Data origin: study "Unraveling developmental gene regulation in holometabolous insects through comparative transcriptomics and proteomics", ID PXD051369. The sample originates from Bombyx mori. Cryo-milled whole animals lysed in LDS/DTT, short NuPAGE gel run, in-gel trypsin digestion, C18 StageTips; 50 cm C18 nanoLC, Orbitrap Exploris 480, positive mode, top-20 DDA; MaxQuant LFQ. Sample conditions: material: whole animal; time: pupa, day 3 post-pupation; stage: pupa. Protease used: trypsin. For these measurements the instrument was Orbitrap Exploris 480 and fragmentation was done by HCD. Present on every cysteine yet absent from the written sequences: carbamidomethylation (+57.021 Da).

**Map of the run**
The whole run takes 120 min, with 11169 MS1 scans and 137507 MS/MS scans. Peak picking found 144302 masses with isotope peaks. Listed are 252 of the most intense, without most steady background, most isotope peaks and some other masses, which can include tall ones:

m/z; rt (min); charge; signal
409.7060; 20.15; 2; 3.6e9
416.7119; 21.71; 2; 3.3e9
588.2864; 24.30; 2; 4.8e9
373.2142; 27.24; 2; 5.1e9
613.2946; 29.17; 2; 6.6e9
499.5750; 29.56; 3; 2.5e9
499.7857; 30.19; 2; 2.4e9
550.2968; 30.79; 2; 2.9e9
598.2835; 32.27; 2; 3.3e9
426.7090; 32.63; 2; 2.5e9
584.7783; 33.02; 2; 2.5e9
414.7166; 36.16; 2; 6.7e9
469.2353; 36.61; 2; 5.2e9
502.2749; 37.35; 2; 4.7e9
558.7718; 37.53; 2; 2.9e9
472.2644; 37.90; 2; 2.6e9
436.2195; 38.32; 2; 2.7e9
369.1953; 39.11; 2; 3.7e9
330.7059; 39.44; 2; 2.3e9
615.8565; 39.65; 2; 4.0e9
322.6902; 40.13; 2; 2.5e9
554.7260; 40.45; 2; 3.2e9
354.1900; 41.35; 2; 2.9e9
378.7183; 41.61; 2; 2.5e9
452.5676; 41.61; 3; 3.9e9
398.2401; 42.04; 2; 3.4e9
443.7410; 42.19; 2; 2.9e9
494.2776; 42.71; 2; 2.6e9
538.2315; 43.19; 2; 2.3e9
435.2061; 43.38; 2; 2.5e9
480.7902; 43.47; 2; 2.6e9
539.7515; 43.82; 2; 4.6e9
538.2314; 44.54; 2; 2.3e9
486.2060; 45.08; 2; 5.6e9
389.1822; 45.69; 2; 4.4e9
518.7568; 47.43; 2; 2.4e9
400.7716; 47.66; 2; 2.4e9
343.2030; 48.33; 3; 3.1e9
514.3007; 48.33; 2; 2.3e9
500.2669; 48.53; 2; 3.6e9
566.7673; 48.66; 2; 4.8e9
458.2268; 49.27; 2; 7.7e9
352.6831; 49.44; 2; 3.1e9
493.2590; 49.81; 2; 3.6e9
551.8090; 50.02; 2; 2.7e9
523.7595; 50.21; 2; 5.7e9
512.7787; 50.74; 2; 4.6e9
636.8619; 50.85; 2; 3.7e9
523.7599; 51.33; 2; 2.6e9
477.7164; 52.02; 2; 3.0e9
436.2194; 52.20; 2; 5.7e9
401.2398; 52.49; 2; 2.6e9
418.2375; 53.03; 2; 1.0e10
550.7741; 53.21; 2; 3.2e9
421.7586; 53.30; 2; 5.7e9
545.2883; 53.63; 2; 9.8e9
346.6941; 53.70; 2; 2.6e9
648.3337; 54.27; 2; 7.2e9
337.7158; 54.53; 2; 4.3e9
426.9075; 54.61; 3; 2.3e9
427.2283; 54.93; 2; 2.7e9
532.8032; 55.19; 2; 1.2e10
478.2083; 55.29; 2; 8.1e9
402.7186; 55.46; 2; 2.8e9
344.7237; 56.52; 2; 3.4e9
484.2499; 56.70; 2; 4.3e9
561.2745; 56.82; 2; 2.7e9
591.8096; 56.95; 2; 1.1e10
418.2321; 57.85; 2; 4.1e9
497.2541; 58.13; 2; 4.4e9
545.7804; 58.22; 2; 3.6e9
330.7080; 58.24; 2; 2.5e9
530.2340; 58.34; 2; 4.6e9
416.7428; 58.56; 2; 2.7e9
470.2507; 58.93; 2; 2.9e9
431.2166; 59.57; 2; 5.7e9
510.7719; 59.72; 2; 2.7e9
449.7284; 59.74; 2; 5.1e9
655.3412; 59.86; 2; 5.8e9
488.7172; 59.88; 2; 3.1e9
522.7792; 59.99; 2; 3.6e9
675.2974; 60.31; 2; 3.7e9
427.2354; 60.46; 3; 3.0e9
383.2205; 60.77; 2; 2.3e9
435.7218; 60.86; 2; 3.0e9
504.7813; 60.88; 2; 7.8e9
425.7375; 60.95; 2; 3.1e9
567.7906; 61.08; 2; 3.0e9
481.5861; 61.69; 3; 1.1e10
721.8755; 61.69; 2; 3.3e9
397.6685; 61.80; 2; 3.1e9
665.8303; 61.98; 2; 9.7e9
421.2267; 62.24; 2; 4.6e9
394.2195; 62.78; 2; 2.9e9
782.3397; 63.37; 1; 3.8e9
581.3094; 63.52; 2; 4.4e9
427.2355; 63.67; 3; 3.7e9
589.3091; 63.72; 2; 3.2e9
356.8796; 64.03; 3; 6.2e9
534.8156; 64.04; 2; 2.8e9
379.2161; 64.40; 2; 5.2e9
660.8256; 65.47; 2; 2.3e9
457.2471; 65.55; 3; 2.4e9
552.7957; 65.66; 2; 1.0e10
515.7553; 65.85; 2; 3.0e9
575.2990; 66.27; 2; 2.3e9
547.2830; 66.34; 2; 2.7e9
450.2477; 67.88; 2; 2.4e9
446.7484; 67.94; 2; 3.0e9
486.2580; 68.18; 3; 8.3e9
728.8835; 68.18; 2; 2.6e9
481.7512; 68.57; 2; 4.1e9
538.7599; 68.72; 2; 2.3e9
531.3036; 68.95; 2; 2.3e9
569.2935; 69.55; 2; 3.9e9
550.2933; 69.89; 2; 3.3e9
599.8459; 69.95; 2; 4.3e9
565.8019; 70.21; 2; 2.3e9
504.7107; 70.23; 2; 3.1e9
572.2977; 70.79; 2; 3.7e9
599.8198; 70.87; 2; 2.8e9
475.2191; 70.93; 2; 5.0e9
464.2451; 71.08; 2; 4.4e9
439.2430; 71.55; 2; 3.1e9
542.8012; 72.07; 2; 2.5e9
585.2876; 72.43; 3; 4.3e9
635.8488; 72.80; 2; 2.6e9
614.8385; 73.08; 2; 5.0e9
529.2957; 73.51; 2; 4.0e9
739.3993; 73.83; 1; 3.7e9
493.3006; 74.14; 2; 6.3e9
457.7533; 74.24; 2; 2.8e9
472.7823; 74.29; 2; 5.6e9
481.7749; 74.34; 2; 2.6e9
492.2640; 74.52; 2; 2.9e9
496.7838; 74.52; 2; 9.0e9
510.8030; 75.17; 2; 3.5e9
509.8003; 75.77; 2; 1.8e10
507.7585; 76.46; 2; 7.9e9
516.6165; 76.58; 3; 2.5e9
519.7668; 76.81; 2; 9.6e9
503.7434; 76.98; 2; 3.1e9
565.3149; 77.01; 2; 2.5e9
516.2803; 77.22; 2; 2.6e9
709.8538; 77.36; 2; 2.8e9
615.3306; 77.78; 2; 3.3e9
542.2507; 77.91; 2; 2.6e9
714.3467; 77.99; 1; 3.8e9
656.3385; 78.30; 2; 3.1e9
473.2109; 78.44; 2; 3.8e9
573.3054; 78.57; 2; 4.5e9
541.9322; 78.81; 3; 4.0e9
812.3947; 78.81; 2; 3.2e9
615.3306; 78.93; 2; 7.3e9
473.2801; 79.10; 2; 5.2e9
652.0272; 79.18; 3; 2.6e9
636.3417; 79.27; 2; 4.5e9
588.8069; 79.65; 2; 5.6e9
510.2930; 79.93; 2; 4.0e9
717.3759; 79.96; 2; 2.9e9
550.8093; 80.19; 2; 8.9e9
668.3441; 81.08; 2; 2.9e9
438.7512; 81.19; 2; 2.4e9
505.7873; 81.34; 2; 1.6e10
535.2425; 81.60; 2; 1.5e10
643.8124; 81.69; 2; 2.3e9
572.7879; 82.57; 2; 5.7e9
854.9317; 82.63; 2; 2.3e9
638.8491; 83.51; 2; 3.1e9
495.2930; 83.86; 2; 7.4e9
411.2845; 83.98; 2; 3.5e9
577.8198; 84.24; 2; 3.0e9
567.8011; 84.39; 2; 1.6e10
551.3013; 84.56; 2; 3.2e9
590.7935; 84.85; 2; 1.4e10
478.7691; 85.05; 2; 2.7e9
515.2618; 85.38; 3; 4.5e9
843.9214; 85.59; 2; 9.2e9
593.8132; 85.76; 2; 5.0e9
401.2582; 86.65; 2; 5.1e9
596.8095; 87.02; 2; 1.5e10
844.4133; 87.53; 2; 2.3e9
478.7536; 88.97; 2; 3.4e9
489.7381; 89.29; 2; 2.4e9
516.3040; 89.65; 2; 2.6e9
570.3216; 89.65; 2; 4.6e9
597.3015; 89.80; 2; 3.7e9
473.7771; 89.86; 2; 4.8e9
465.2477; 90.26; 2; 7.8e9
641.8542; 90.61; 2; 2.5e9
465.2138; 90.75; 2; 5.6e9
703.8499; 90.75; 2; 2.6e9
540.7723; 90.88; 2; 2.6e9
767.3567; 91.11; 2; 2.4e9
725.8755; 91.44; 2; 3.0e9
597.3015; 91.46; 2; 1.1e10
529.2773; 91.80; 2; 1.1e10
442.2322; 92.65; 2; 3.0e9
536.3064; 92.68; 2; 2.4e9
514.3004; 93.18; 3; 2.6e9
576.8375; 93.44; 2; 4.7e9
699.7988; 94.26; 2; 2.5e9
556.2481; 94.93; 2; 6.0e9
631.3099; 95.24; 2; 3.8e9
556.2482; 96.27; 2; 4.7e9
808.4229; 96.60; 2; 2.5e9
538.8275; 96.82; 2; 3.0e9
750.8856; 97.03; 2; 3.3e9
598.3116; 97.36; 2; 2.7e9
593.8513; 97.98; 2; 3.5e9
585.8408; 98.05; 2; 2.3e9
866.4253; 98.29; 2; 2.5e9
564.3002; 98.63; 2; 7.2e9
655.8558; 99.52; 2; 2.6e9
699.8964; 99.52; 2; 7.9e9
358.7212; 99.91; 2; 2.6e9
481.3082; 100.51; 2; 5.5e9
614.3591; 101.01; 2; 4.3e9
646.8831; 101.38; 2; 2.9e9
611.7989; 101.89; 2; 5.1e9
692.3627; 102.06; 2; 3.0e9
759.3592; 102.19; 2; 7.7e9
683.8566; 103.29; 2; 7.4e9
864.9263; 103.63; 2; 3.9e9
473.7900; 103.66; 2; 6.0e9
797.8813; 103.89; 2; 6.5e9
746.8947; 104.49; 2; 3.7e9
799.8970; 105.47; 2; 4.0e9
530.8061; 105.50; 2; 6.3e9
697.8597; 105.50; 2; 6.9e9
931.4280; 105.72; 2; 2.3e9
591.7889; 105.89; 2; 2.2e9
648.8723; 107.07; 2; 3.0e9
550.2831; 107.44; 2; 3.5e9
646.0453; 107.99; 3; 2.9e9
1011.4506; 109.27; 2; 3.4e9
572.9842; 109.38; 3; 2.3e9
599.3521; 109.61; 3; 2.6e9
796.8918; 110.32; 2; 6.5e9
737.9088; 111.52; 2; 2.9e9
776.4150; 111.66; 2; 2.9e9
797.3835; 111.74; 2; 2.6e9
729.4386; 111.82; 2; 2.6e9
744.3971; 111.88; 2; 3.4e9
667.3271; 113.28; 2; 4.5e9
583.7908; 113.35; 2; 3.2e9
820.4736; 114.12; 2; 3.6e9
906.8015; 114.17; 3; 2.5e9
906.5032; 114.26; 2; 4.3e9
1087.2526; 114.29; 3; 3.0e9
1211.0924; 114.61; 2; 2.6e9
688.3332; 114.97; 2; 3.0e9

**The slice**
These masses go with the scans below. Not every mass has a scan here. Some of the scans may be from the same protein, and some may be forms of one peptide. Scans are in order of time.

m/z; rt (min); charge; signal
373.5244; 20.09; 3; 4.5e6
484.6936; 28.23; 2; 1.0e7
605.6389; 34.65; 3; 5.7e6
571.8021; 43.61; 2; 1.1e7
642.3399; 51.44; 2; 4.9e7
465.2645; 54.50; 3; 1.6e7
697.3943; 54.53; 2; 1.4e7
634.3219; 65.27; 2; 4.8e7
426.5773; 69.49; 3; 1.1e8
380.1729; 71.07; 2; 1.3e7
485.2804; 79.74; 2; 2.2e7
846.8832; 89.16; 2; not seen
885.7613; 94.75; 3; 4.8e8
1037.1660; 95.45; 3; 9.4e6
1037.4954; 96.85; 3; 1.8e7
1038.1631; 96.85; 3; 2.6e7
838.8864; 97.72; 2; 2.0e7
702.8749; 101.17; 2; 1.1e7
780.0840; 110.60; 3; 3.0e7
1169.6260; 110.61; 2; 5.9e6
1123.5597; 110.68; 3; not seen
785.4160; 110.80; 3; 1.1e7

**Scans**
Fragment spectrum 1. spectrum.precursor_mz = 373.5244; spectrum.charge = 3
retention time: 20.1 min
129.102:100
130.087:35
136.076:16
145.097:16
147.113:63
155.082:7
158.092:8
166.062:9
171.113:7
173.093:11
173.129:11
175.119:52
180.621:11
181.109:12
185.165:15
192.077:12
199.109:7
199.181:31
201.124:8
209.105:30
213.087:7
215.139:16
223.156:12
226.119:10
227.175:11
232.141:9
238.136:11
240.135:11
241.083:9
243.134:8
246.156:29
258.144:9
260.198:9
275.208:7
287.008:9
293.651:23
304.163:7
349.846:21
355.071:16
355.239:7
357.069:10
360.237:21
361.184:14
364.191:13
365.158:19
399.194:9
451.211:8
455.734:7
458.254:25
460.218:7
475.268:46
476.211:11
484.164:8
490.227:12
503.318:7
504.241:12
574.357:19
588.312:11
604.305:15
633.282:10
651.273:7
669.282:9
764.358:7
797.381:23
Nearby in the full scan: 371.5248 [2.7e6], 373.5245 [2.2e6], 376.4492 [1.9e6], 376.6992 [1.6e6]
Suggested sequence: AHISYREDK
Assignment confidence: 0.90
Source protein: non-specific serine/threonine protein kinase (692729, A0A8R2DNZ4)
Assignments:
| m/z | ion |
|---|---|
| 147.113 | y1 |
| 797.381 | y6 |
| 399.194 | y6^2+ |
| 455.734 | y7^2+ |
| 349.846 | y8^3+ |
| 209.105 | b2 |
| 129.102 | y1-18 |
| 130.087 | y1-17 |
| 181.109 | a2 |
| 136.076 | Imm-Y |

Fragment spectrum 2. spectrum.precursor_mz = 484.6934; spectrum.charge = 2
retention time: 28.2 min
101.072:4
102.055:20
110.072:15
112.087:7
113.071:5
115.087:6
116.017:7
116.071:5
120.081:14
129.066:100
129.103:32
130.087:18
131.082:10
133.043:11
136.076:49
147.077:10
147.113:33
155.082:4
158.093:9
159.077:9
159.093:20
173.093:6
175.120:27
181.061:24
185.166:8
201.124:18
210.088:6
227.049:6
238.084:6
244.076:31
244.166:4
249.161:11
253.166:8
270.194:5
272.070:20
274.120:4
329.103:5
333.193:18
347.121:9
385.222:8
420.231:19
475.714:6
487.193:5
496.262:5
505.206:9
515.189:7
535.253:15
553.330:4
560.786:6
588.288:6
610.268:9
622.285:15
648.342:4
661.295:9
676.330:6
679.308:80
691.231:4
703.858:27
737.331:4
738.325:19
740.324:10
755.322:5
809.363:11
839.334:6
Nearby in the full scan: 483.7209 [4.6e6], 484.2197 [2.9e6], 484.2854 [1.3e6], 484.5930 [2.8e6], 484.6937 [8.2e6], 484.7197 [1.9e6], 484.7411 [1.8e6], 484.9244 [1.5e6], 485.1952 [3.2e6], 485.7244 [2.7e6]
Suggested sequence: ECGSDSWK
Assignment confidence: 0.99
Source protein: aldehyde dehydrogenase (NAD(+)) (A0A8R1WMM3)
Assignments:
| m/z | ion |
|---|---|
| 147.113 | y1 |
| 333.193 | y2 |
| 420.231 | y3 |
| 535.253 | y4 |
| 622.285 | y5 |
| 679.308 | y6 |
| 839.334 | y7 |
| 129.103 | y1-18 |
| 130.087 | y1-17 |
| 661.295 | y6-18 |
| 272.070 | b2-18 |
| 102.055 | a1 |
| 347.121 | int(GSDS) |
| 133.043 | Imm-C(cam) |
| 159.093 | Imm-W |

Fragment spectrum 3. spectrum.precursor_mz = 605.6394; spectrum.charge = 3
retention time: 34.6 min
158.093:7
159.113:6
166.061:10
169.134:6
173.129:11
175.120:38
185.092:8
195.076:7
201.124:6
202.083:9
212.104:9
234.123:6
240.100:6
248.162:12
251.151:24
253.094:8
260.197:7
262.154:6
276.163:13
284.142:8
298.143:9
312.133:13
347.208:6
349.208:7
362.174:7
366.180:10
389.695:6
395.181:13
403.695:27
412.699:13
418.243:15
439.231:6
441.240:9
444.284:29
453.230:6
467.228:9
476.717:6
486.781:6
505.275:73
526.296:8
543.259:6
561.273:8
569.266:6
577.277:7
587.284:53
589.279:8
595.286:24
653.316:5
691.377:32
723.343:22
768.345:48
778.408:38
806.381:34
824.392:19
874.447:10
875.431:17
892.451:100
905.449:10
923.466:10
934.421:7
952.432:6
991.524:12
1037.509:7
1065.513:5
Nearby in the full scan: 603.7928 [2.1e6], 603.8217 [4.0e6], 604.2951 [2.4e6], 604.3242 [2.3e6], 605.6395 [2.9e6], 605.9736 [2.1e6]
Suggested sequence: IHDTQQTVNSSVSATAR
Assignment confidence: 0.99
Source protein: t-SNARE coiled-coil homology domain-containing protein (733046, A0A8R2QYT7)
Assignments:
| m/z | ion |
|---|---|
| 175.120 | y1 |
| 347.208 | y3 |
| 418.243 | y4 |
| 505.275 | y5 |
| 691.377 | y7 |
| 778.408 | y8 |
| 892.451 | y9 |
| 991.524 | y10 |
| 251.151 | b2 |
| 366.180 | b3 |
| 467.228 | b4 |
| 595.286 | b5 |
| 298.143 | b5^2+ |
| 723.343 | b6 |
| 362.174 | b6^2+ |
| 824.392 | b7 |
| 412.699 | b7^2+ |
| 923.466 | b8 |
| 1037.509 | b9 |
| 158.093 | y1-17 |
| 874.447 | y9-18 |
| 875.431 | y9-17 |
| 577.277 | b5-18 |
| 806.381 | b7-18 |
| 403.695 | b7-18^2+ |
| 905.449 | b8-18 |
| 453.230 | b8-18^2+ |
| 439.231 | a4 |
| 173.129 | int(TV-28) |
| 201.124 | int(TV) |
| 202.083 | int(NS) |
| 253.094 | int(HD) |

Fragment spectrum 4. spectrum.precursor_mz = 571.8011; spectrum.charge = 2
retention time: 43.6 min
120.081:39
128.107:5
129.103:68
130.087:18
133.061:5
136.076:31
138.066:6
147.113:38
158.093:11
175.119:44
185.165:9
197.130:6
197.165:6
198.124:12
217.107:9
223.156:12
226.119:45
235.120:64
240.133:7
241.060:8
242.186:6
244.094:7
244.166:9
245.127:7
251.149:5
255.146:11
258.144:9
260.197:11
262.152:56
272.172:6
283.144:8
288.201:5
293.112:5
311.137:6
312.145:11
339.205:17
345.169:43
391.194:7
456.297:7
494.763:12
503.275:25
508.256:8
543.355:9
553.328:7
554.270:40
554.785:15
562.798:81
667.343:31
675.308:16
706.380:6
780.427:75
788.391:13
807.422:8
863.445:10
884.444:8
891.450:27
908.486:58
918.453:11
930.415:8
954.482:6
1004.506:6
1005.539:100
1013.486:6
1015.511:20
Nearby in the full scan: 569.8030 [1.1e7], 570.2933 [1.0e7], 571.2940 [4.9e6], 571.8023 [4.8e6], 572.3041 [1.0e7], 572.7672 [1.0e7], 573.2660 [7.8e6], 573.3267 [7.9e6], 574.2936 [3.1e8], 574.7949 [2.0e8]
Suggested sequence: HPQLLYESR
Assignment confidence: 0.99
Source protein: non-specific serine/threonine protein kinase (692729, A0A8R2DNZ4)
Assignments:
| m/z | ion |
|---|---|
| 175.119 | y1 |
| 262.152 | y2 |
| 391.194 | y3 |
| 667.343 | y5 |
| 780.427 | y6 |
| 908.486 | y7 |
| 1005.539 | y8 |
| 503.275 | y8^2+ |
| 235.120 | b2 |
| 158.093 | y1-17 |
| 245.127 | y2-17 |
| 494.763 | y8-17^2+ |
| 217.107 | b2-18 |
| 345.169 | b3-18 |
| 863.445 | b7-18 |
| 562.798 | p-18^2+ |
| 198.124 | int(PQ-28) |
| 226.119 | int(PQ) |
| 293.112 | int(YE) |
| 339.205 | int(PQL) |
| 136.076 | Imm-Y |

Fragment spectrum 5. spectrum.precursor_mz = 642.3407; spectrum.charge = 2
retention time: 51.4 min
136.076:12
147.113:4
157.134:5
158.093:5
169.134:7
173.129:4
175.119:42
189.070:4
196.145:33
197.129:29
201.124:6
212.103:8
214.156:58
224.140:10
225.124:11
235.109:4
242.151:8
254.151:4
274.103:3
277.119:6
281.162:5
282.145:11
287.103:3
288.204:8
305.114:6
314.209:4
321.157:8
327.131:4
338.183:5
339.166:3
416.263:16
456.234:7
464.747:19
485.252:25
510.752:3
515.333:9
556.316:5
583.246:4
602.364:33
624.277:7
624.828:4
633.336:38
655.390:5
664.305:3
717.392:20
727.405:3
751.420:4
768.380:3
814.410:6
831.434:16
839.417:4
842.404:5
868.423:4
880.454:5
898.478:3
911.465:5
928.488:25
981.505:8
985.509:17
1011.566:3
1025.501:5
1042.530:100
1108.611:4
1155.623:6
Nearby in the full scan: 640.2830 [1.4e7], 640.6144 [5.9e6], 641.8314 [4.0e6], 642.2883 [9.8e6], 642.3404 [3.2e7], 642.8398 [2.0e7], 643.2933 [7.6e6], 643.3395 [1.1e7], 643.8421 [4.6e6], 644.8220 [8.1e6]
Suggested sequence: QIGGPNDSVQLR
Assignment confidence: 0.99
Source protein: t-SNARE coiled-coil homology domain-containing protein (733046, A0A8R2QYT7)
Assignments:
| m/z | ion |
|---|---|
| 175.119 | y1 |
| 288.204 | y2 |
| 416.263 | y3 |
| 515.333 | y4 |
| 602.364 | y5 |
| 717.392 | y6 |
| 831.434 | y7 |
| 928.488 | y8 |
| 464.747 | y8^2+ |
| 985.509 | y9 |
| 1042.530 | y10 |
| 1155.623 | y11 |
| 242.151 | b2 |
| 868.423 | b9 |
| 158.093 | y1-17 |
| 814.410 | y7-17 |
| 911.465 | y8-17 |
| 456.234 | y8-17^2+ |
| 1025.501 | y10-17 |
| 224.140 | b2-18 |
| 225.124 | b2-17 |
| 281.162 | b3-18 |
| 282.145 | b3-17 |
| 338.183 | b4-18 |
| 339.166 | b4-17 |
| 664.305 | b7-18 |
| 214.156 | a2 |
| 633.336 | p-18^2+ |
| 212.103 | int(PN) |
| 327.131 | int(PND) |

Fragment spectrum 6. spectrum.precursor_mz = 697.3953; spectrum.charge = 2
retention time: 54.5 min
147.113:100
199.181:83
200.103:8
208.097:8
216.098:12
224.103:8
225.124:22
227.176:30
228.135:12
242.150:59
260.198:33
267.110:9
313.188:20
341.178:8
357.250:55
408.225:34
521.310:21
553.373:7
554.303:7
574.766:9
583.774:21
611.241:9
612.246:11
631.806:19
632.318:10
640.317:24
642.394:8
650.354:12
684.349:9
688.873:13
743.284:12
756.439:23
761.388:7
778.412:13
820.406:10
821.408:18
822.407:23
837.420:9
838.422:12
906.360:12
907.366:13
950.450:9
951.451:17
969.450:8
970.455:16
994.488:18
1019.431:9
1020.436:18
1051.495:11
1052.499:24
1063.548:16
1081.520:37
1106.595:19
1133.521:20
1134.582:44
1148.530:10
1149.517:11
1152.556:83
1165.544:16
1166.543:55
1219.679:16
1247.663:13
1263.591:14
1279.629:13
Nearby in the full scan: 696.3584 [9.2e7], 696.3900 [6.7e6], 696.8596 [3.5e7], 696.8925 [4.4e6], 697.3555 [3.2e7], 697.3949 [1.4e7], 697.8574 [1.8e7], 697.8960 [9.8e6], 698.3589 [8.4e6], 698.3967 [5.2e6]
Suggested sequence: RATVTINYSGAIK
Assignment confidence: 0.90
Source protein: aldehyde dehydrogenase (NAD(+)) (A0A8R1WMM3)
Assignments:
| m/z | ion |
|---|---|
| 147.113 | y1 |
| 260.198 | y2 |
| 642.394 | b6 |
| 756.439 | b7 |
| 1063.548 | b10 |
| 1134.582 | b11 |
| 1247.663 | b12 |
| 1219.679 | y12-18 |
| 313.188 | b6-17^2+ |
| 1106.595 | a11 |
| 688.873 | p-17^2+ |
| 216.098 | int(SGA) |
Probably co-isolated: IQASSEQEIGGFK (2+, m/z 697.35): b2 242.150, y4 408.225, y5 521.310, y6 650.354, y7 778.412, y9 994.488, y10 1081.520, y11 1152.556

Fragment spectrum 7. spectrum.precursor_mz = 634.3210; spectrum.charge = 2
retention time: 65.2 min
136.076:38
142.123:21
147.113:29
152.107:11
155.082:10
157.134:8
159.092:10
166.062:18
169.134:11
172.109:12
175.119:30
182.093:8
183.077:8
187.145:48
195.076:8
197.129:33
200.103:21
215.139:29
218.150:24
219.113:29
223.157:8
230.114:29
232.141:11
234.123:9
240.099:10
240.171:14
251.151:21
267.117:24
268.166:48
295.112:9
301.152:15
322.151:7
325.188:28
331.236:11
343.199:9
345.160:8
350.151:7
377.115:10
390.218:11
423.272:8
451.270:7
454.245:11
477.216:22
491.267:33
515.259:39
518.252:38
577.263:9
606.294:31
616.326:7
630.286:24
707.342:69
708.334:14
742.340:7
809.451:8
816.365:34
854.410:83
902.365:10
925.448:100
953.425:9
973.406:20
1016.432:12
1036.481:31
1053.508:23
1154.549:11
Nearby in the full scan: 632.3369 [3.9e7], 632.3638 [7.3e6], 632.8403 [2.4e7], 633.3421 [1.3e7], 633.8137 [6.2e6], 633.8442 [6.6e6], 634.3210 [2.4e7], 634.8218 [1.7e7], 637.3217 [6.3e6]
Suggested sequence: LTQAFTDCLAK
Assignment confidence: 0.99
Source protein: t-SNARE coiled-coil homology domain-containing protein (733046, A0A8R2QYT7)
Assignments:
| m/z | ion |
|---|---|
| 147.113 | y1 |
| 218.150 | y2 |
| 331.236 | y3 |
| 491.267 | y4 |
| 606.294 | y5 |
| 707.342 | y6 |
| 854.410 | y7 |
| 925.448 | y8 |
| 1053.508 | y9 |
| 1154.549 | y10 |
| 215.139 | b2 |
| 343.199 | b3 |
| 1036.481 | y9-17 |
| 518.252 | y9-18^2+ |
| 197.129 | b2-18 |
| 325.188 | b3-18 |
| 187.145 | a2 |
| 172.109 | int(QA-28) |
| 200.103 | int(QA) |
| 219.113 | int(AF) |
| 230.114 | int(TQ) |
| 301.152 | int(TQA) |
| 345.160 | int(CLA) |
| 377.115 | int(TDC) |

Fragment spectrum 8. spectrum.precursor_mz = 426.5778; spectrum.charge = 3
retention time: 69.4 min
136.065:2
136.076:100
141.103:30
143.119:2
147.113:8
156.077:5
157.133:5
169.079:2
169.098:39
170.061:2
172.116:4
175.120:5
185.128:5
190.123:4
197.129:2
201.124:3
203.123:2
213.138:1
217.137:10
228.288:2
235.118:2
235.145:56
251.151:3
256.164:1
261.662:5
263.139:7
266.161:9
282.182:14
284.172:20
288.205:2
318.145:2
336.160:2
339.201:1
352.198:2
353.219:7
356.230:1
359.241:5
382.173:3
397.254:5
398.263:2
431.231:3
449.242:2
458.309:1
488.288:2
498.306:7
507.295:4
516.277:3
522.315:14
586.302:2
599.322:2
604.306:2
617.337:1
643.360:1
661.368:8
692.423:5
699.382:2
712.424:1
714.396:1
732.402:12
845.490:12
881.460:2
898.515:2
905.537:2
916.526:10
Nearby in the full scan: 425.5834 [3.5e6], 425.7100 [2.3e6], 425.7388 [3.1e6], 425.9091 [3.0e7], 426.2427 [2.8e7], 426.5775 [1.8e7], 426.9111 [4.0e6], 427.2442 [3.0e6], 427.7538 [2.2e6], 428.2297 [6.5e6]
Suggested sequence: MLQGGVGIPHIR
Assignment confidence: 0.75
Lower-ranked matches: other (0.25)
Source protein: non-specific serine/threonine protein kinase (692729, A0A8R2DNZ4), if the peptide is right
Assignments:
| m/z | ion |
|---|---|
| 175.120 | y1 |
| 288.205 | y2 |
| 213.138 | y3^2+ |
| 522.315 | y4 |
| 261.662 | y4^2+ |
| 692.423 | y6 |
| 905.537 | y9 |
| 586.302 | b6 |
| 217.137 | a2 |

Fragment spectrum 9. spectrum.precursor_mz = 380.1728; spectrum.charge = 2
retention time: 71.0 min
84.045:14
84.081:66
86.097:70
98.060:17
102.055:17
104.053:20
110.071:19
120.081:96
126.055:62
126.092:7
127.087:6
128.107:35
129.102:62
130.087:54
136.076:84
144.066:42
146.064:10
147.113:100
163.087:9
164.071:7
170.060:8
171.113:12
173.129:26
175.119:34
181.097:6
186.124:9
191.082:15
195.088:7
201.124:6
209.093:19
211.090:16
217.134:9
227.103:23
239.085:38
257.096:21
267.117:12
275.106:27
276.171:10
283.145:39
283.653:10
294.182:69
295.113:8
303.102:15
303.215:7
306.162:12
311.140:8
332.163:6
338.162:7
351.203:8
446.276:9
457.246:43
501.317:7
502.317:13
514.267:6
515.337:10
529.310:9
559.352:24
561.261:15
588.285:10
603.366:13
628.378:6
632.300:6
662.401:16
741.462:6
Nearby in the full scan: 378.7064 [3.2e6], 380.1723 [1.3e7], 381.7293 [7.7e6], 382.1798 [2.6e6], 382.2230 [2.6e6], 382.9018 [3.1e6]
Suggested sequence: unidentified

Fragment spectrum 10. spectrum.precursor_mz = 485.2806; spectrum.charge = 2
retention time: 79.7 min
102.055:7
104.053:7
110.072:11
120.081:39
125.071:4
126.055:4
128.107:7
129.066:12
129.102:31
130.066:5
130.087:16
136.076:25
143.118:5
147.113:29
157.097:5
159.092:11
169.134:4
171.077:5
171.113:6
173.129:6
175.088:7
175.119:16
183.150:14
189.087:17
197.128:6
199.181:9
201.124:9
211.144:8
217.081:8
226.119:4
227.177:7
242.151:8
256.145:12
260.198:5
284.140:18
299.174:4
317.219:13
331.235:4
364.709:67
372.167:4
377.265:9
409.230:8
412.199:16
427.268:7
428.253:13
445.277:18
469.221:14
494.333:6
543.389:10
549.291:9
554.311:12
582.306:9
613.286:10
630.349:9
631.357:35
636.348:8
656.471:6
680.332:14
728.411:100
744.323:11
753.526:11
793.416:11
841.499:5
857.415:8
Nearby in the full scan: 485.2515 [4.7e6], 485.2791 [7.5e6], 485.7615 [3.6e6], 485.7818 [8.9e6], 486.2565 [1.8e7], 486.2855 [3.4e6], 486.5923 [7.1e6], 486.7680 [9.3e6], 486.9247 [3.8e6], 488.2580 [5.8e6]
Suggested sequence: GALPWQGLK
Assignment confidence: 0.99
Source protein: non-specific serine/threonine protein kinase (692729, A0A8R2DNZ4)
Assignments:
| m/z | ion |
|---|---|
| 147.113 | y1 |
| 260.198 | y2 |
| 317.219 | y3 |
| 445.277 | y4 |
| 631.357 | y5 |
| 728.411 | y6 |
| 364.709 | y6^2+ |
| 841.499 | y7 |
| 129.066 | b2 |
| 242.151 | b3 |
| 129.102 | y1-18 |
| 130.087 | y1-17 |
| 427.268 | y4-18 |
| 428.253 | y4-17 |
| 299.174 | int(QGL) |
| 372.167 | int(WQG) |
| 412.199 | int(PWQ) |
| 469.221 | int(PWQG) |
| 582.306 | int(PWQGL) |
| 159.092 | Imm-W |

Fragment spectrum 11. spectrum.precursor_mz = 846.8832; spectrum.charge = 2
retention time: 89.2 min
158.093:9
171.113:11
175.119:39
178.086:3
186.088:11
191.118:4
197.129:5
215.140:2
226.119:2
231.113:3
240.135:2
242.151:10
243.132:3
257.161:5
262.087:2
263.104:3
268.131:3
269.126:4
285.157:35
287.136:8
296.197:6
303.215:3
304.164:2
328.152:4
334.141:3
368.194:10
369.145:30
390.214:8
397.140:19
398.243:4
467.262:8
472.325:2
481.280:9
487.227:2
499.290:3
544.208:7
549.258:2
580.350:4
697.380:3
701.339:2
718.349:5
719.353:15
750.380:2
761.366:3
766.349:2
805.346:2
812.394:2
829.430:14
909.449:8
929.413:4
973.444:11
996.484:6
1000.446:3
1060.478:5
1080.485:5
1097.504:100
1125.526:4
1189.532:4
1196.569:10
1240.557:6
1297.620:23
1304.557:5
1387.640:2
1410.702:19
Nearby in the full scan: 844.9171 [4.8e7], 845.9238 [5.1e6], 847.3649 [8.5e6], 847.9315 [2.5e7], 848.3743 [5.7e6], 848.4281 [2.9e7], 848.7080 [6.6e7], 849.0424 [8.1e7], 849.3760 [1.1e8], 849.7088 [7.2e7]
Suggested sequence: GLAFDESPDYM(ox)YLR
Assignment confidence: 0.99
Source protein: non-specific serine/threonine protein kinase (692729, A0A8R2DNZ4)
Assignments:
| m/z | ion |
|---|---|
| 175.119 | y1 |
| 761.366 | y5 |
| 973.444 | y7 |
| 487.227 | y7^2+ |
| 1060.478 | y8 |
| 1189.532 | y9 |
| 1304.557 | y10 |
| 171.113 | b2 |
| 242.151 | b3 |
| 158.093 | y1-17 |
| 812.394 | y6-64 |
| 909.449 | y7-64 |
| 996.484 | y8-64 |
| 1125.526 | y9-64 |
| 1240.557 | y10-64 |

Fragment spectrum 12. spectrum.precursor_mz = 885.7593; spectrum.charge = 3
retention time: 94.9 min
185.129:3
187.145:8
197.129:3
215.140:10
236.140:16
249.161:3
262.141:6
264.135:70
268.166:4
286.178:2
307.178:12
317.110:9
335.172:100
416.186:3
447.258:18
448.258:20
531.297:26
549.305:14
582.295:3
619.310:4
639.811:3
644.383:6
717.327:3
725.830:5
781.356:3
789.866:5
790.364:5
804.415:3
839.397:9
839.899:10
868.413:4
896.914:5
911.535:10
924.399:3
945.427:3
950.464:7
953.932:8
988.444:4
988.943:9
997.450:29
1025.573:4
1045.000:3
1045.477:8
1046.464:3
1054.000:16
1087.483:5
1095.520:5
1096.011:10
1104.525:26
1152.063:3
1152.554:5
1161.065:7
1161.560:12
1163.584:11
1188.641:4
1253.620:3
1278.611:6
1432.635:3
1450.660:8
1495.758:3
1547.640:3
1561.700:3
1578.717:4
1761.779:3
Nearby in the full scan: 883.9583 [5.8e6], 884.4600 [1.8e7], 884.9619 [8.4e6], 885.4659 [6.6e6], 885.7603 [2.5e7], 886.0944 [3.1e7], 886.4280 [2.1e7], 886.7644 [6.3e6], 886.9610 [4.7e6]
Suggested sequence: none found

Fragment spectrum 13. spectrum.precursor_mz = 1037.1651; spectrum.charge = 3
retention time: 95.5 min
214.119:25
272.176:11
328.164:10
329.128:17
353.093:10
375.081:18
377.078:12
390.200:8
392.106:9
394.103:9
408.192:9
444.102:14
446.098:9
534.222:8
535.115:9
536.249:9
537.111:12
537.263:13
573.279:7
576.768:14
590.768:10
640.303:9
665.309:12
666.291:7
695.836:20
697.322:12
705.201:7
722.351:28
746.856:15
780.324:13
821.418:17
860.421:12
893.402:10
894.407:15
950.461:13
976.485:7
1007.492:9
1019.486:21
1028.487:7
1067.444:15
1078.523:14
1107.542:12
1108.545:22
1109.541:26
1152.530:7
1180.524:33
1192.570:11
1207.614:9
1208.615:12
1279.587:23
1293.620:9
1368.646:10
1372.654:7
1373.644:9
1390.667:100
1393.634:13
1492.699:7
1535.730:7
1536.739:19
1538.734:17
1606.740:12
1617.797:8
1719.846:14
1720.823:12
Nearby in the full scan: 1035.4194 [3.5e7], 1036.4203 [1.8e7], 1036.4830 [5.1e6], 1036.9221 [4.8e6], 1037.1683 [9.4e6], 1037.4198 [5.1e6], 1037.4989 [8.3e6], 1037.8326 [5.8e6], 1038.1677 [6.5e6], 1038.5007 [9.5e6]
Suggested sequence: WIGPHGSDCGIVNVNIPTNGAEVGGAFGGEK
Assignment confidence: 0.98
Source protein: aldehyde dehydrogenase (NAD(+)) (A0A8R1WMM3)
Assignments:
| m/z | ion |
|---|---|
| 390.200 | y4 |
| 537.263 | y5 |
| 722.351 | y8 |
| 821.418 | y9 |
| 950.461 | y10 |
| 1078.523 | y12 |
| 1192.570 | y13 |
| 1293.620 | y14 |
| 1390.667 | y15 |
| 695.836 | y15^2+ |
| 1617.797 | y17 |
| 1067.444 | b10 |
| 534.222 | b10^2+ |
| 1180.524 | b11 |
| 590.768 | b11^2+ |
| 1279.587 | b12 |
| 640.303 | b12^2+ |
| 1393.634 | b13 |
| 697.322 | b13^2+ |
| 1492.699 | b14 |
| 746.856 | b14^2+ |
| 1606.740 | b15 |
| 1719.846 | b16 |
| 860.421 | b16^2+ |
| 1372.654 | y15-18 |
| 1373.644 | y15-17 |
| 1368.646 | y28-17^2+ |
| 1007.492 | b19-18^2+ |
| 272.176 | a2 |
| 1152.530 | a11 |
| 214.119 | int(VN) |
| 328.164 | int(NVN) |

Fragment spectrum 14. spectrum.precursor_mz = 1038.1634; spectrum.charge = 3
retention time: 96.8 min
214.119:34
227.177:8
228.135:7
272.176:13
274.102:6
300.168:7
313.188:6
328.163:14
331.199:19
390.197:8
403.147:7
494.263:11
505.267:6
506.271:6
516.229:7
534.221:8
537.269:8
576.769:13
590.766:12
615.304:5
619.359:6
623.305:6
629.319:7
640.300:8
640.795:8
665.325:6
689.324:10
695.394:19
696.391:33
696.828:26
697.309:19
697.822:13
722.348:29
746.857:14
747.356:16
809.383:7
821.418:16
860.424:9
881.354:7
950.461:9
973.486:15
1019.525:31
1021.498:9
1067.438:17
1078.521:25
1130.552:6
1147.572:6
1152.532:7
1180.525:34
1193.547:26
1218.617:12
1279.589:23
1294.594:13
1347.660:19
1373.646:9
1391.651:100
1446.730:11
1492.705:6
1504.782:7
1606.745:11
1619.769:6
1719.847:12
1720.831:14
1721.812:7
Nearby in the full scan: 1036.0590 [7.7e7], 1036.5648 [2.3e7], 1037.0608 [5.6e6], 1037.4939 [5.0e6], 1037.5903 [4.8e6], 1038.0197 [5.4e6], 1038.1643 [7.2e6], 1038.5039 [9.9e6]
Suggested sequence: WIGPHGSDCGIVNVNIPTN(deam)GAEVGGAFGGEK isolated at M+2
Assignment confidence: 0.90
Source protein: aldehyde dehydrogenase (NAD(+)) (A0A8R1WMM3)
Assignments:
| m/z | ion |
|---|---|
| 390.197 | y4 |
| 537.269 | y5 |
| 665.325 | y7 |
| 722.348 | y8 |
| 821.418 | y9 |
| 950.461 | y10 |
| 1021.498 | y11 |
| 1078.521 | y12 |
| 1193.547 | y13 |
| 1294.594 | y14 |
| 1391.651 | y15 |
| 300.168 | b2 |
| 1067.438 | b10 |
| 534.221 | b10^2+ |
| 1180.525 | b11 |
| 590.766 | b11^2+ |
| 1279.589 | b12 |
| 640.300 | b12^2+ |
| 1492.705 | b14 |
| 746.857 | b14^2+ |
| 1606.745 | b15 |
| 1719.847 | b16 |
| 860.424 | b16^2+ |
| 1373.646 | y15-18 |
| 272.176 | a2 |
| 1152.532 | a11 |
| 214.119 | int(VN) |
| 228.135 | int(NI) |
| 274.102 | int(TN(deam)G) |
| 313.188 | int(VNV) |
| 328.163 | int(NVN) |
| 747.356 | b14^2+ 13C |

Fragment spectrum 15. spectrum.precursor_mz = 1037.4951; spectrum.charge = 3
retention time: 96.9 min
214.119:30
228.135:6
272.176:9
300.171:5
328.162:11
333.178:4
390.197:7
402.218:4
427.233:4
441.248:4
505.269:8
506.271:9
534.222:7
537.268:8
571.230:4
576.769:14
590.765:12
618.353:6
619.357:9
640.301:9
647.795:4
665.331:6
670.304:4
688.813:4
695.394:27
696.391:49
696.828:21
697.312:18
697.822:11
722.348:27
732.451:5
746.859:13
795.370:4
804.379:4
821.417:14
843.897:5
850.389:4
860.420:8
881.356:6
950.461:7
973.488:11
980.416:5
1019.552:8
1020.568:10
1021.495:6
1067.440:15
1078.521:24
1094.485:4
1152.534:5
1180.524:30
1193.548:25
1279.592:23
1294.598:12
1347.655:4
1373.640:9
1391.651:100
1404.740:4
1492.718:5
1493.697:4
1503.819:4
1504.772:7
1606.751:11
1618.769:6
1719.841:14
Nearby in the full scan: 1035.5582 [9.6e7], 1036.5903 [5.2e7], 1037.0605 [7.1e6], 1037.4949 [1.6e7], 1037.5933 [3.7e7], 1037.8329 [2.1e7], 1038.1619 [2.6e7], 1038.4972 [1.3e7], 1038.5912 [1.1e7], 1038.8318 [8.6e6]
Relative to scan 13, this peptide measures about 0.99 Da heavier. Recurring here: that scan's b16, b16^2+, y4, y5, y8, y9, y10 and y12. Moved by the same mass: scan 13's y13 to 1193.548, y14 to 1294.598, y15 to 1391.651, y17 to 1618.769.
Suggested sequence: WIGPHGSDCGIVNVNIPTN(deam)GAEVGGAFGGEK
Assignment confidence: 0.99
Source protein: aldehyde dehydrogenase (NAD(+)) (A0A8R1WMM3)
Assignments:
| m/z | ion |
|---|---|
| 333.178 | y3 |
| 390.197 | y4 |
| 537.268 | y5 |
| 665.331 | y7 |
| 722.348 | y8 |
| 821.417 | y9 |
| 950.461 | y10 |
| 1021.495 | y11 |
| 1078.521 | y12 |
| 1193.548 | y13 |
| 1294.598 | y14 |
| 647.795 | y14^2+ |
| 1391.651 | y15 |
| 1618.769 | y17 |
| 300.171 | b2 |
| 850.389 | b8 |
| 1067.440 | b10 |
| 534.222 | b10^2+ |
| 1180.524 | b11 |
| 590.765 | b11^2+ |
| 1279.592 | b12 |
| 640.301 | b12^2+ |
| 1492.718 | b14 |
| 746.859 | b14^2+ |
| 1606.751 | b15 |
| 1719.841 | b16 |
| 860.420 | b16^2+ |
| 1373.640 | y15-18 |
| 688.813 | b13-17^2+ |
| 795.370 | b15-17^2+ |
| 272.176 | a2 |
| 1152.534 | a11 |
| 214.119 | int(VN) |
| 228.135 | int(NI) |
| 328.162 | int(NVN) |
| 427.233 | int(VNVN) |
| 441.248 | int(NVNI) |

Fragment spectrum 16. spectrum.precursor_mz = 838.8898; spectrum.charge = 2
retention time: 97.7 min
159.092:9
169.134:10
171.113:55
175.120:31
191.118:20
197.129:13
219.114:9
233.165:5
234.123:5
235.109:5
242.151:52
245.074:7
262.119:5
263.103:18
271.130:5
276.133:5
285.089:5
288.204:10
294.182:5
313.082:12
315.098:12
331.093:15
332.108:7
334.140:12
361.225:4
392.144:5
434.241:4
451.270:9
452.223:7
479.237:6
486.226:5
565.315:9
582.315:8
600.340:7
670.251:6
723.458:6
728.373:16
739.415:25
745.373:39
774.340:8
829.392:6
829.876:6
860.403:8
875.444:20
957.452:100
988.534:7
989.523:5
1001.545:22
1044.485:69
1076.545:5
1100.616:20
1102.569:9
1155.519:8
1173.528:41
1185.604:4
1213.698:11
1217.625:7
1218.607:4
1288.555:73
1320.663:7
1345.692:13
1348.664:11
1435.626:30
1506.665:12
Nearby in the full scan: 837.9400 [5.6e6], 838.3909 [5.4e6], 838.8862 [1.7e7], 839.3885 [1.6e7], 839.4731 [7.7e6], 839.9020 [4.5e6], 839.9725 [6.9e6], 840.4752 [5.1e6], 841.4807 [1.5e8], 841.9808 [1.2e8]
Against scan 11, the neutral mass is about 15.99 Da lighter. Recurring here: scan 11's b2, b3 and y1. Moved by the same mass: that scan's y5 to 745.373, y7 to 957.452, y8 to 1044.485, y9 to 1173.528, y10 to 1288.555.
Suggested sequence: GLAFDESPDYMYLR
Assignment confidence: 0.99
Source protein: non-specific serine/threonine protein kinase (692729, A0A8R2DNZ4)
Assignments:
| m/z | ion |
|---|---|
| 175.120 | y1 |
| 288.204 | y2 |
| 451.270 | y3 |
| 745.373 | y5 |
| 860.403 | y6 |
| 957.452 | y7 |
| 1044.485 | y8 |
| 1173.528 | y9 |
| 1288.555 | y10 |
| 1435.626 | y11 |
| 1506.665 | y12 |
| 171.113 | b2 |
| 242.151 | b3 |
| 434.241 | y3-17 |
| 1155.519 | y9-18 |
| 829.876 | p-18^2+ |
| 191.118 | int(AF-28) |
| 219.114 | int(AF) |
| 235.109 | int(FD-28) |
| 263.103 | int(FD) |
| 332.108 | int(DES) |
| 334.140 | int(AFD) |
| 392.144 | int(FDE) |

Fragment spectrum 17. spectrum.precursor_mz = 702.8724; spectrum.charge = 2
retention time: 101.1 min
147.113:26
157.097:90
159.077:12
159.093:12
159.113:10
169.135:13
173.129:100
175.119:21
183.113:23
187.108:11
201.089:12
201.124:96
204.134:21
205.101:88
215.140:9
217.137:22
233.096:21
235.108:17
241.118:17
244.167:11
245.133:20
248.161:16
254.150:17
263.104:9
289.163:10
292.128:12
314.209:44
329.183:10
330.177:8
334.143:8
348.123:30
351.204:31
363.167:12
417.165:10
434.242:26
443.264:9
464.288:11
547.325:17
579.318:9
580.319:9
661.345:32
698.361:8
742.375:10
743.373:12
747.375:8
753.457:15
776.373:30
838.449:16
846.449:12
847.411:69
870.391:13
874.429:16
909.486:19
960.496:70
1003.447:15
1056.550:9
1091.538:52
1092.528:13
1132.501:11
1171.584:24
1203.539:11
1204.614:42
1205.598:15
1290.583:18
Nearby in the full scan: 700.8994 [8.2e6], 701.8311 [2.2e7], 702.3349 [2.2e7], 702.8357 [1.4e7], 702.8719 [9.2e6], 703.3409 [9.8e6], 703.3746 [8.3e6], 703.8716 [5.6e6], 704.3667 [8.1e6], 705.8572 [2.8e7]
Suggested sequence: TVLMLADQMLNR
Assignment confidence: 0.99
Source protein: non-specific serine/threonine protein kinase (692729, A0A8R2DNZ4)
Assignments:
| m/z | ion |
|---|---|
| 175.119 | y1 |
| 289.163 | y2 |
| 661.345 | y5 |
| 776.373 | y6 |
| 847.411 | y7 |
| 960.496 | y8 |
| 1091.538 | y9 |
| 1204.614 | y10 |
| 201.124 | b2 |
| 314.209 | b3 |
| 183.113 | b2-18 |
| 173.129 | a2 |
Probably co-isolated: ISAEEMYDIFGK (2+, m/z 701.83): y1 147.113, y2 204.134, y3 351.204, y4 464.288, y5 579.318, y6 742.375

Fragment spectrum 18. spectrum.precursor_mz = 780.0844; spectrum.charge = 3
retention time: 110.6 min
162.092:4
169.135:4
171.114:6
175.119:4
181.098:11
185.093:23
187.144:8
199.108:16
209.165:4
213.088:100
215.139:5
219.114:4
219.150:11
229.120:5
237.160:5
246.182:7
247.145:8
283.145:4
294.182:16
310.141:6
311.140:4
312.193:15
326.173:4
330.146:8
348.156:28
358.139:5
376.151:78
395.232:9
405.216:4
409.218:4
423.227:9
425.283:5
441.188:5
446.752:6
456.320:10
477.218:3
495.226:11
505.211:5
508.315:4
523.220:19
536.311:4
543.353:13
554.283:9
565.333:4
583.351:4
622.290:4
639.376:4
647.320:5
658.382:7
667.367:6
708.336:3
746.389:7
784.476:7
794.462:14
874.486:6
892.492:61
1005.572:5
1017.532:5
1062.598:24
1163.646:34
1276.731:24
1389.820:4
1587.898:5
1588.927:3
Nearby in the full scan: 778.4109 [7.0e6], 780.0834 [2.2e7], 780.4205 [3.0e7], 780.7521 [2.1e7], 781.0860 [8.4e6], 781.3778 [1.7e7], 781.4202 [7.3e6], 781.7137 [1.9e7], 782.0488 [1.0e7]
Suggested sequence: (+26)-EGYFVEPTIITGLPHDSPIVK
Assignment confidence: 0.90
Source protein: aldehyde dehydrogenase (NAD(+)) (A0A8R1WMM3)
Assignments:
| m/z | ion |
|---|---|
| 246.182 | y2 |
| 456.320 | y4 |
| 543.353 | y5 |
| 658.382 | y6 |
| 892.492 | y8 |
| 446.752 | y8^2+ |
| 1005.572 | y9 |
| 1062.598 | y10 |
| 1163.646 | y11 |
| 1276.731 | y12 |
| 1389.820 | y13 |
| 794.462 | y15^2+ |
| 213.088 | b2 |
| 376.151 | b3 |
| 523.220 | b4 |
| 622.290 | b5 |
| 874.486 | y8-18 |
| 358.139 | b3-18 |
| 505.211 | b4-18 |
| 185.093 | a2 |
| 348.156 | a3 |
| 495.226 | a4 |
| 171.114 | int(GL) |
| 181.098 | int(PT-18) |
| 187.144 | int(TI-28) |
| 199.108 | int(PT) |
| 215.139 | int(TI) |
| 219.150 | int(FV-28) |
| 229.120 | int(VE) |
| 247.145 | int(FV) |
| 283.145 | int(YF-28) |
| 294.182 | int(PTI-18) |
| 311.140 | int(YF) |
| 312.193 | int(PTI) |
| 326.173 | int(VEP) |
| 583.351 | int(PTIITG) |
| 647.320 | int(PHDSPI) |

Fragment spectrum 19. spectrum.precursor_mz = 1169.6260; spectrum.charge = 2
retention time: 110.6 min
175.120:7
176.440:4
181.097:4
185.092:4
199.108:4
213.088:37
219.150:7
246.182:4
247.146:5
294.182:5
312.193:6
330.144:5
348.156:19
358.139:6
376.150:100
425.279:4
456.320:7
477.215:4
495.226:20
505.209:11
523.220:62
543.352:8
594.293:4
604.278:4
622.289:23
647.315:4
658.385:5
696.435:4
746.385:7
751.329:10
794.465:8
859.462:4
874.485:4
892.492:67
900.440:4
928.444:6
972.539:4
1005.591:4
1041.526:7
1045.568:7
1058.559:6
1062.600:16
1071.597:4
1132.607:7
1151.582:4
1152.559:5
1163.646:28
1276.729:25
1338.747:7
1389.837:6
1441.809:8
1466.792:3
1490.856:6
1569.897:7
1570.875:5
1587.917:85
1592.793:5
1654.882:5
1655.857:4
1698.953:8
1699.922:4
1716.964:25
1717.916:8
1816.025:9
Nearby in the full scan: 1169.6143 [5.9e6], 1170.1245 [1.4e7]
The same neutral mass as scan 18, in a different charge state and at about the same time. The peaks in common include scan 18's y4, y5, y6, y8, y10, y11, y12 and y15^2+.
Suggested sequence: (+26)-EGYFVEPTIITGLPHDSPIVK
Assignment confidence: 0.90
Source protein: aldehyde dehydrogenase (NAD(+)) (A0A8R1WMM3)
Assignments:
| m/z | ion |
|---|---|
| 246.182 | y2 |
| 456.320 | y4 |
| 543.352 | y5 |
| 658.385 | y6 |
| 892.492 | y8 |
| 1062.600 | y10 |
| 1163.646 | y11 |
| 1276.729 | y12 |
| 1490.856 | y14 |
| 1587.917 | y15 |
| 794.465 | y15^2+ |
| 1716.964 | y16 |
| 1816.025 | y17 |
| 213.088 | b2 |
| 376.150 | b3 |
| 523.220 | b4 |
| 622.289 | b5 |
| 751.329 | b6 |
| 874.485 | y8-18 |
| 1045.568 | y10-17 |
| 1569.897 | y15-18 |
| 1570.875 | y15-17 |
| 1698.953 | y16-18 |
| 1699.922 | y16-17 |
| 358.139 | b3-18 |
| 505.209 | b4-18 |
| 604.278 | b5-18 |
| 185.092 | a2 |
| 348.156 | a3 |
| 495.226 | a4 |
| 594.293 | a5 |
| 181.097 | int(PT-18) |
| 199.108 | int(PT) |
| 219.150 | int(FV-28) |
| 247.146 | int(FV) |
| 294.182 | int(PTI-18) |
| 312.193 | int(PTI) |
| 425.279 | int(PTII) |
| 647.315 | int(PHDSPI) |

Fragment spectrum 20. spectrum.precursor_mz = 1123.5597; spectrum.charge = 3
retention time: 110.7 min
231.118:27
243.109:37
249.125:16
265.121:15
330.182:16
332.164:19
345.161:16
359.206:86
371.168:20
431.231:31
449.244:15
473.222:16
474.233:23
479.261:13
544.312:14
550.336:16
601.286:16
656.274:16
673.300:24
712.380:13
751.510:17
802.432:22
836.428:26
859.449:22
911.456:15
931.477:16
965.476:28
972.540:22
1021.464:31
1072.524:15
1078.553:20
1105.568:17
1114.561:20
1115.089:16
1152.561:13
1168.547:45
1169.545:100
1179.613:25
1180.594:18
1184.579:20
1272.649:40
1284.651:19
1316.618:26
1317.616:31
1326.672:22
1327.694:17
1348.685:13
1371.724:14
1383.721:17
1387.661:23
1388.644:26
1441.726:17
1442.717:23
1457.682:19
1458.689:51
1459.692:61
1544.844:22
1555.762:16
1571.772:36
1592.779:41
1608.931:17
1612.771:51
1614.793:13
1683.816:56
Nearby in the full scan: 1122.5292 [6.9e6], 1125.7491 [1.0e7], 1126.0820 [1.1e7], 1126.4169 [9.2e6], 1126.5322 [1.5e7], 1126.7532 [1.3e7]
Suggested sequence: MVNQQAQTVDTVETHIEAVGANVEAGVDELAK isolated at M+2
Assignment confidence: 0.80
Lower-ranked matches: MVNQQ(deam)AQTVDTVETHIEAVGANVEAGVDELAK isolated at M+1 (0.05); other (0.15)
Source protein: t-SNARE coiled-coil homology domain-containing protein (733046, A0A8R2QYT7)
Assignments (top candidate):
| m/z | ion |
|---|---|
| 802.432 | y8 |
| 931.477 | y9 |
| 1272.649 | y13 |
| 1371.724 | y14 |
| 1571.772 | y16 |
| 911.456 | y18^2+ |
| 231.118 | b2 |
| 345.161 | b3 |
| 473.222 | b4 |
| 601.286 | b5 |
| 1387.661 | b27-18^2+ |

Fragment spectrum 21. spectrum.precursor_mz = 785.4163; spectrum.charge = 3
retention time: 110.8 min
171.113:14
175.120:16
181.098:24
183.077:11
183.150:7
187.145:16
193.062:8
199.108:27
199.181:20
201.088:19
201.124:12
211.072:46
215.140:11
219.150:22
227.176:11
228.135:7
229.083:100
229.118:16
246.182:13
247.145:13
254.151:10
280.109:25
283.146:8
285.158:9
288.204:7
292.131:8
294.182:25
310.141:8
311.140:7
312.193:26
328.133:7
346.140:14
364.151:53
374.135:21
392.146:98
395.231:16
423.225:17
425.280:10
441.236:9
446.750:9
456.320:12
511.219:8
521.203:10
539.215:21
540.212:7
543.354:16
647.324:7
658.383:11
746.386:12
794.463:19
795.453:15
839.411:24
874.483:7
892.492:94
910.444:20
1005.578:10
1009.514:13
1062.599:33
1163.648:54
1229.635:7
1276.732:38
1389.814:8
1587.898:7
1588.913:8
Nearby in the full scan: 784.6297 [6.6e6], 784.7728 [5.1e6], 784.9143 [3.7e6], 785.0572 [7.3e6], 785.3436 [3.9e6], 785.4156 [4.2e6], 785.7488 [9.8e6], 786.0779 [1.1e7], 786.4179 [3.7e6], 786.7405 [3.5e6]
Relative to scan 19, this peptide measures about 15.99 Da heavier. The peaks in common include scan 19's y4, y5, y6, y8, y10, y11, y12 and y15^2+. Moved by the same mass: scan 19's b2 to 229.083, b3 to 392.146, b4 to 539.215.
Suggested sequence: (ac)-EGYFVEPTIITGLPHDSPIVK
Assignment confidence: 0.85
Lower-ranked matches: other (0.15)
Source protein: aldehyde dehydrogenase (NAD(+)) (A0A8R1WMM3)
Assignments:
| m/z | ion |
|---|---|
| 246.182 | y2 |
| 456.320 | y4 |
| 543.354 | y5 |
| 658.383 | y6 |
| 892.492 | y8 |
| 446.750 | y8^2+ |
| 1005.578 | y9 |
| 1062.599 | y10 |
| 1163.648 | y11 |
| 1276.732 | y12 |
| 1389.814 | y13 |
| 794.463 | y15^2+ |
| 229.083 | b2 |
| 392.146 | b3 |
| 539.215 | b4 |
| 874.483 | y8-18 |
| 211.072 | b2-18 |
| 374.135 | b3-18 |
| 521.203 | b4-18 |
| 201.088 | a2 |
| 364.151 | a3 |
| 511.219 | a4 |
| 171.113 | int(GL) |
| 181.098 | int(PT-18) |
| 187.145 | int(TI-28) |
| 199.108 | int(PT) |
| 199.181 | int(II-28) |
| 201.124 | int(VE-28) |
| 215.140 | int(TI) |
| 219.150 | int(FV-28) |
| 227.176 | int(II) |
| 229.118 | int(VE) |
| 247.145 | int(FV) |
| 283.146 | int(YF-28) |
| 294.182 | int(PTI-18) |
| 311.140 | int(YF) |
| 312.193 | int(PTI) |
| 425.280 | int(PTII) |
| 441.236 | int(EPTI) |

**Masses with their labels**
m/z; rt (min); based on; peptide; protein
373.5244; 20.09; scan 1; AHISYREDK; non-specific serine/threonine protein kinase (A0A8R2DNZ4)
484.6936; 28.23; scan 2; ECGSDSWK; aldehyde dehydrogenase (NAD(+)) (A0A8R1WMM3)
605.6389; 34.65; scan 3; IHDTQQTVNSSVSATAR; t-SNARE coiled-coil homology domain-containing protein (A0A8R2QYT7)
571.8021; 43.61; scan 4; HPQLLYESR; non-specific serine/threonine protein kinase (A0A8R2DNZ4)
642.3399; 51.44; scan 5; QIGGPNDSVQLR; t-SNARE coiled-coil homology domain-containing protein (A0A8R2QYT7)
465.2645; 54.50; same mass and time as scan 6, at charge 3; RATVTINYSGAIK; aldehyde dehydrogenase (NAD(+)) (A0A8R1WMM3)
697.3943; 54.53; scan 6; RATVTINYSGAIK; aldehyde dehydrogenase (NAD(+)) (A0A8R1WMM3)
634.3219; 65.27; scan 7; LTQAFTDCLAK; t-SNARE coiled-coil homology domain-containing protein (A0A8R2QYT7)
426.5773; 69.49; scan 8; MLQGGVGIPHIR (uncertain); non-specific serine/threonine protein kinase (A0A8R2DNZ4), if the peptide is right
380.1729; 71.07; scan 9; no label; -
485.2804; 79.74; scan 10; GALPWQGLK; non-specific serine/threonine protein kinase (A0A8R2DNZ4)
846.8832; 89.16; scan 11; GLAFDESPDYM(ox)YLR; non-specific serine/threonine protein kinase (A0A8R2DNZ4)
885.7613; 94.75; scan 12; no label; -
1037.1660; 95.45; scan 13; WIGPHGSDCGIVNVNIPTNGAEVGGAFGGEK; aldehyde dehydrogenase (NAD(+)) (A0A8R1WMM3)
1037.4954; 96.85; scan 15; WIGPHGSDCGIVNVNIPTN(deam)GAEVGGAFGGEK; aldehyde dehydrogenase (NAD(+)) (A0A8R1WMM3)
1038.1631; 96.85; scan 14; WIGPHGSDCGIVNVNIPTN(deam)GAEVGGAFGGEK isolated at M+2; aldehyde dehydrogenase (NAD(+)) (A0A8R1WMM3)
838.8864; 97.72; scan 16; GLAFDESPDYMYLR; non-specific serine/threonine protein kinase (A0A8R2DNZ4)
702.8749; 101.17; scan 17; TVLMLADQMLNR; non-specific serine/threonine protein kinase (A0A8R2DNZ4)
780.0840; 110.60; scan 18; (+26)-EGYFVEPTIITGLPHDSPIVK; aldehyde dehydrogenase (NAD(+)) (A0A8R1WMM3)
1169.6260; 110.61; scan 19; (+26)-EGYFVEPTIITGLPHDSPIVK; aldehyde dehydrogenase (NAD(+)) (A0A8R1WMM3)
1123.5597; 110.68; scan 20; MVNQQAQTVDTVETHIEAVGANVEAGVDELAK isolated at M+2 (uncertain); t-SNARE coiled-coil homology domain-containing protein (A0A8R2QYT7)
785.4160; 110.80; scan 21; (ac)-EGYFVEPTIITGLPHDSPIVK; aldehyde dehydrogenase (NAD(+)) (A0A8R1WMM3)

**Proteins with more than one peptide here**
- Scans 1, 4, 10, 11, 16 and 17: 5 peptides of non-specific serine/threonine protein kinase (692729, A0A8R2DNZ4). These scans cover residues 55-63, 113-124, 172-180, 218-226 and 266-279 of its 370 residues. Scan 8 may belong here too.
- Scans 2, 6, 13, 14, 15, 18, 19 and 21: 4 peptides of aldehyde dehydrogenase (NAD(+)) (A0A8R1WMM3). These scans cover residues 401-421, 466-496, 503-510 and 515-527 of its 537 residues.
- Scans 3, 5, 7 and 20: 4 peptides of t-SNARE coiled-coil homology domain-containing protein (733046, A0A8R2QYT7). These scans cover residues 60-71, 74-90, 113-123 and 210-241 of its 276 residues.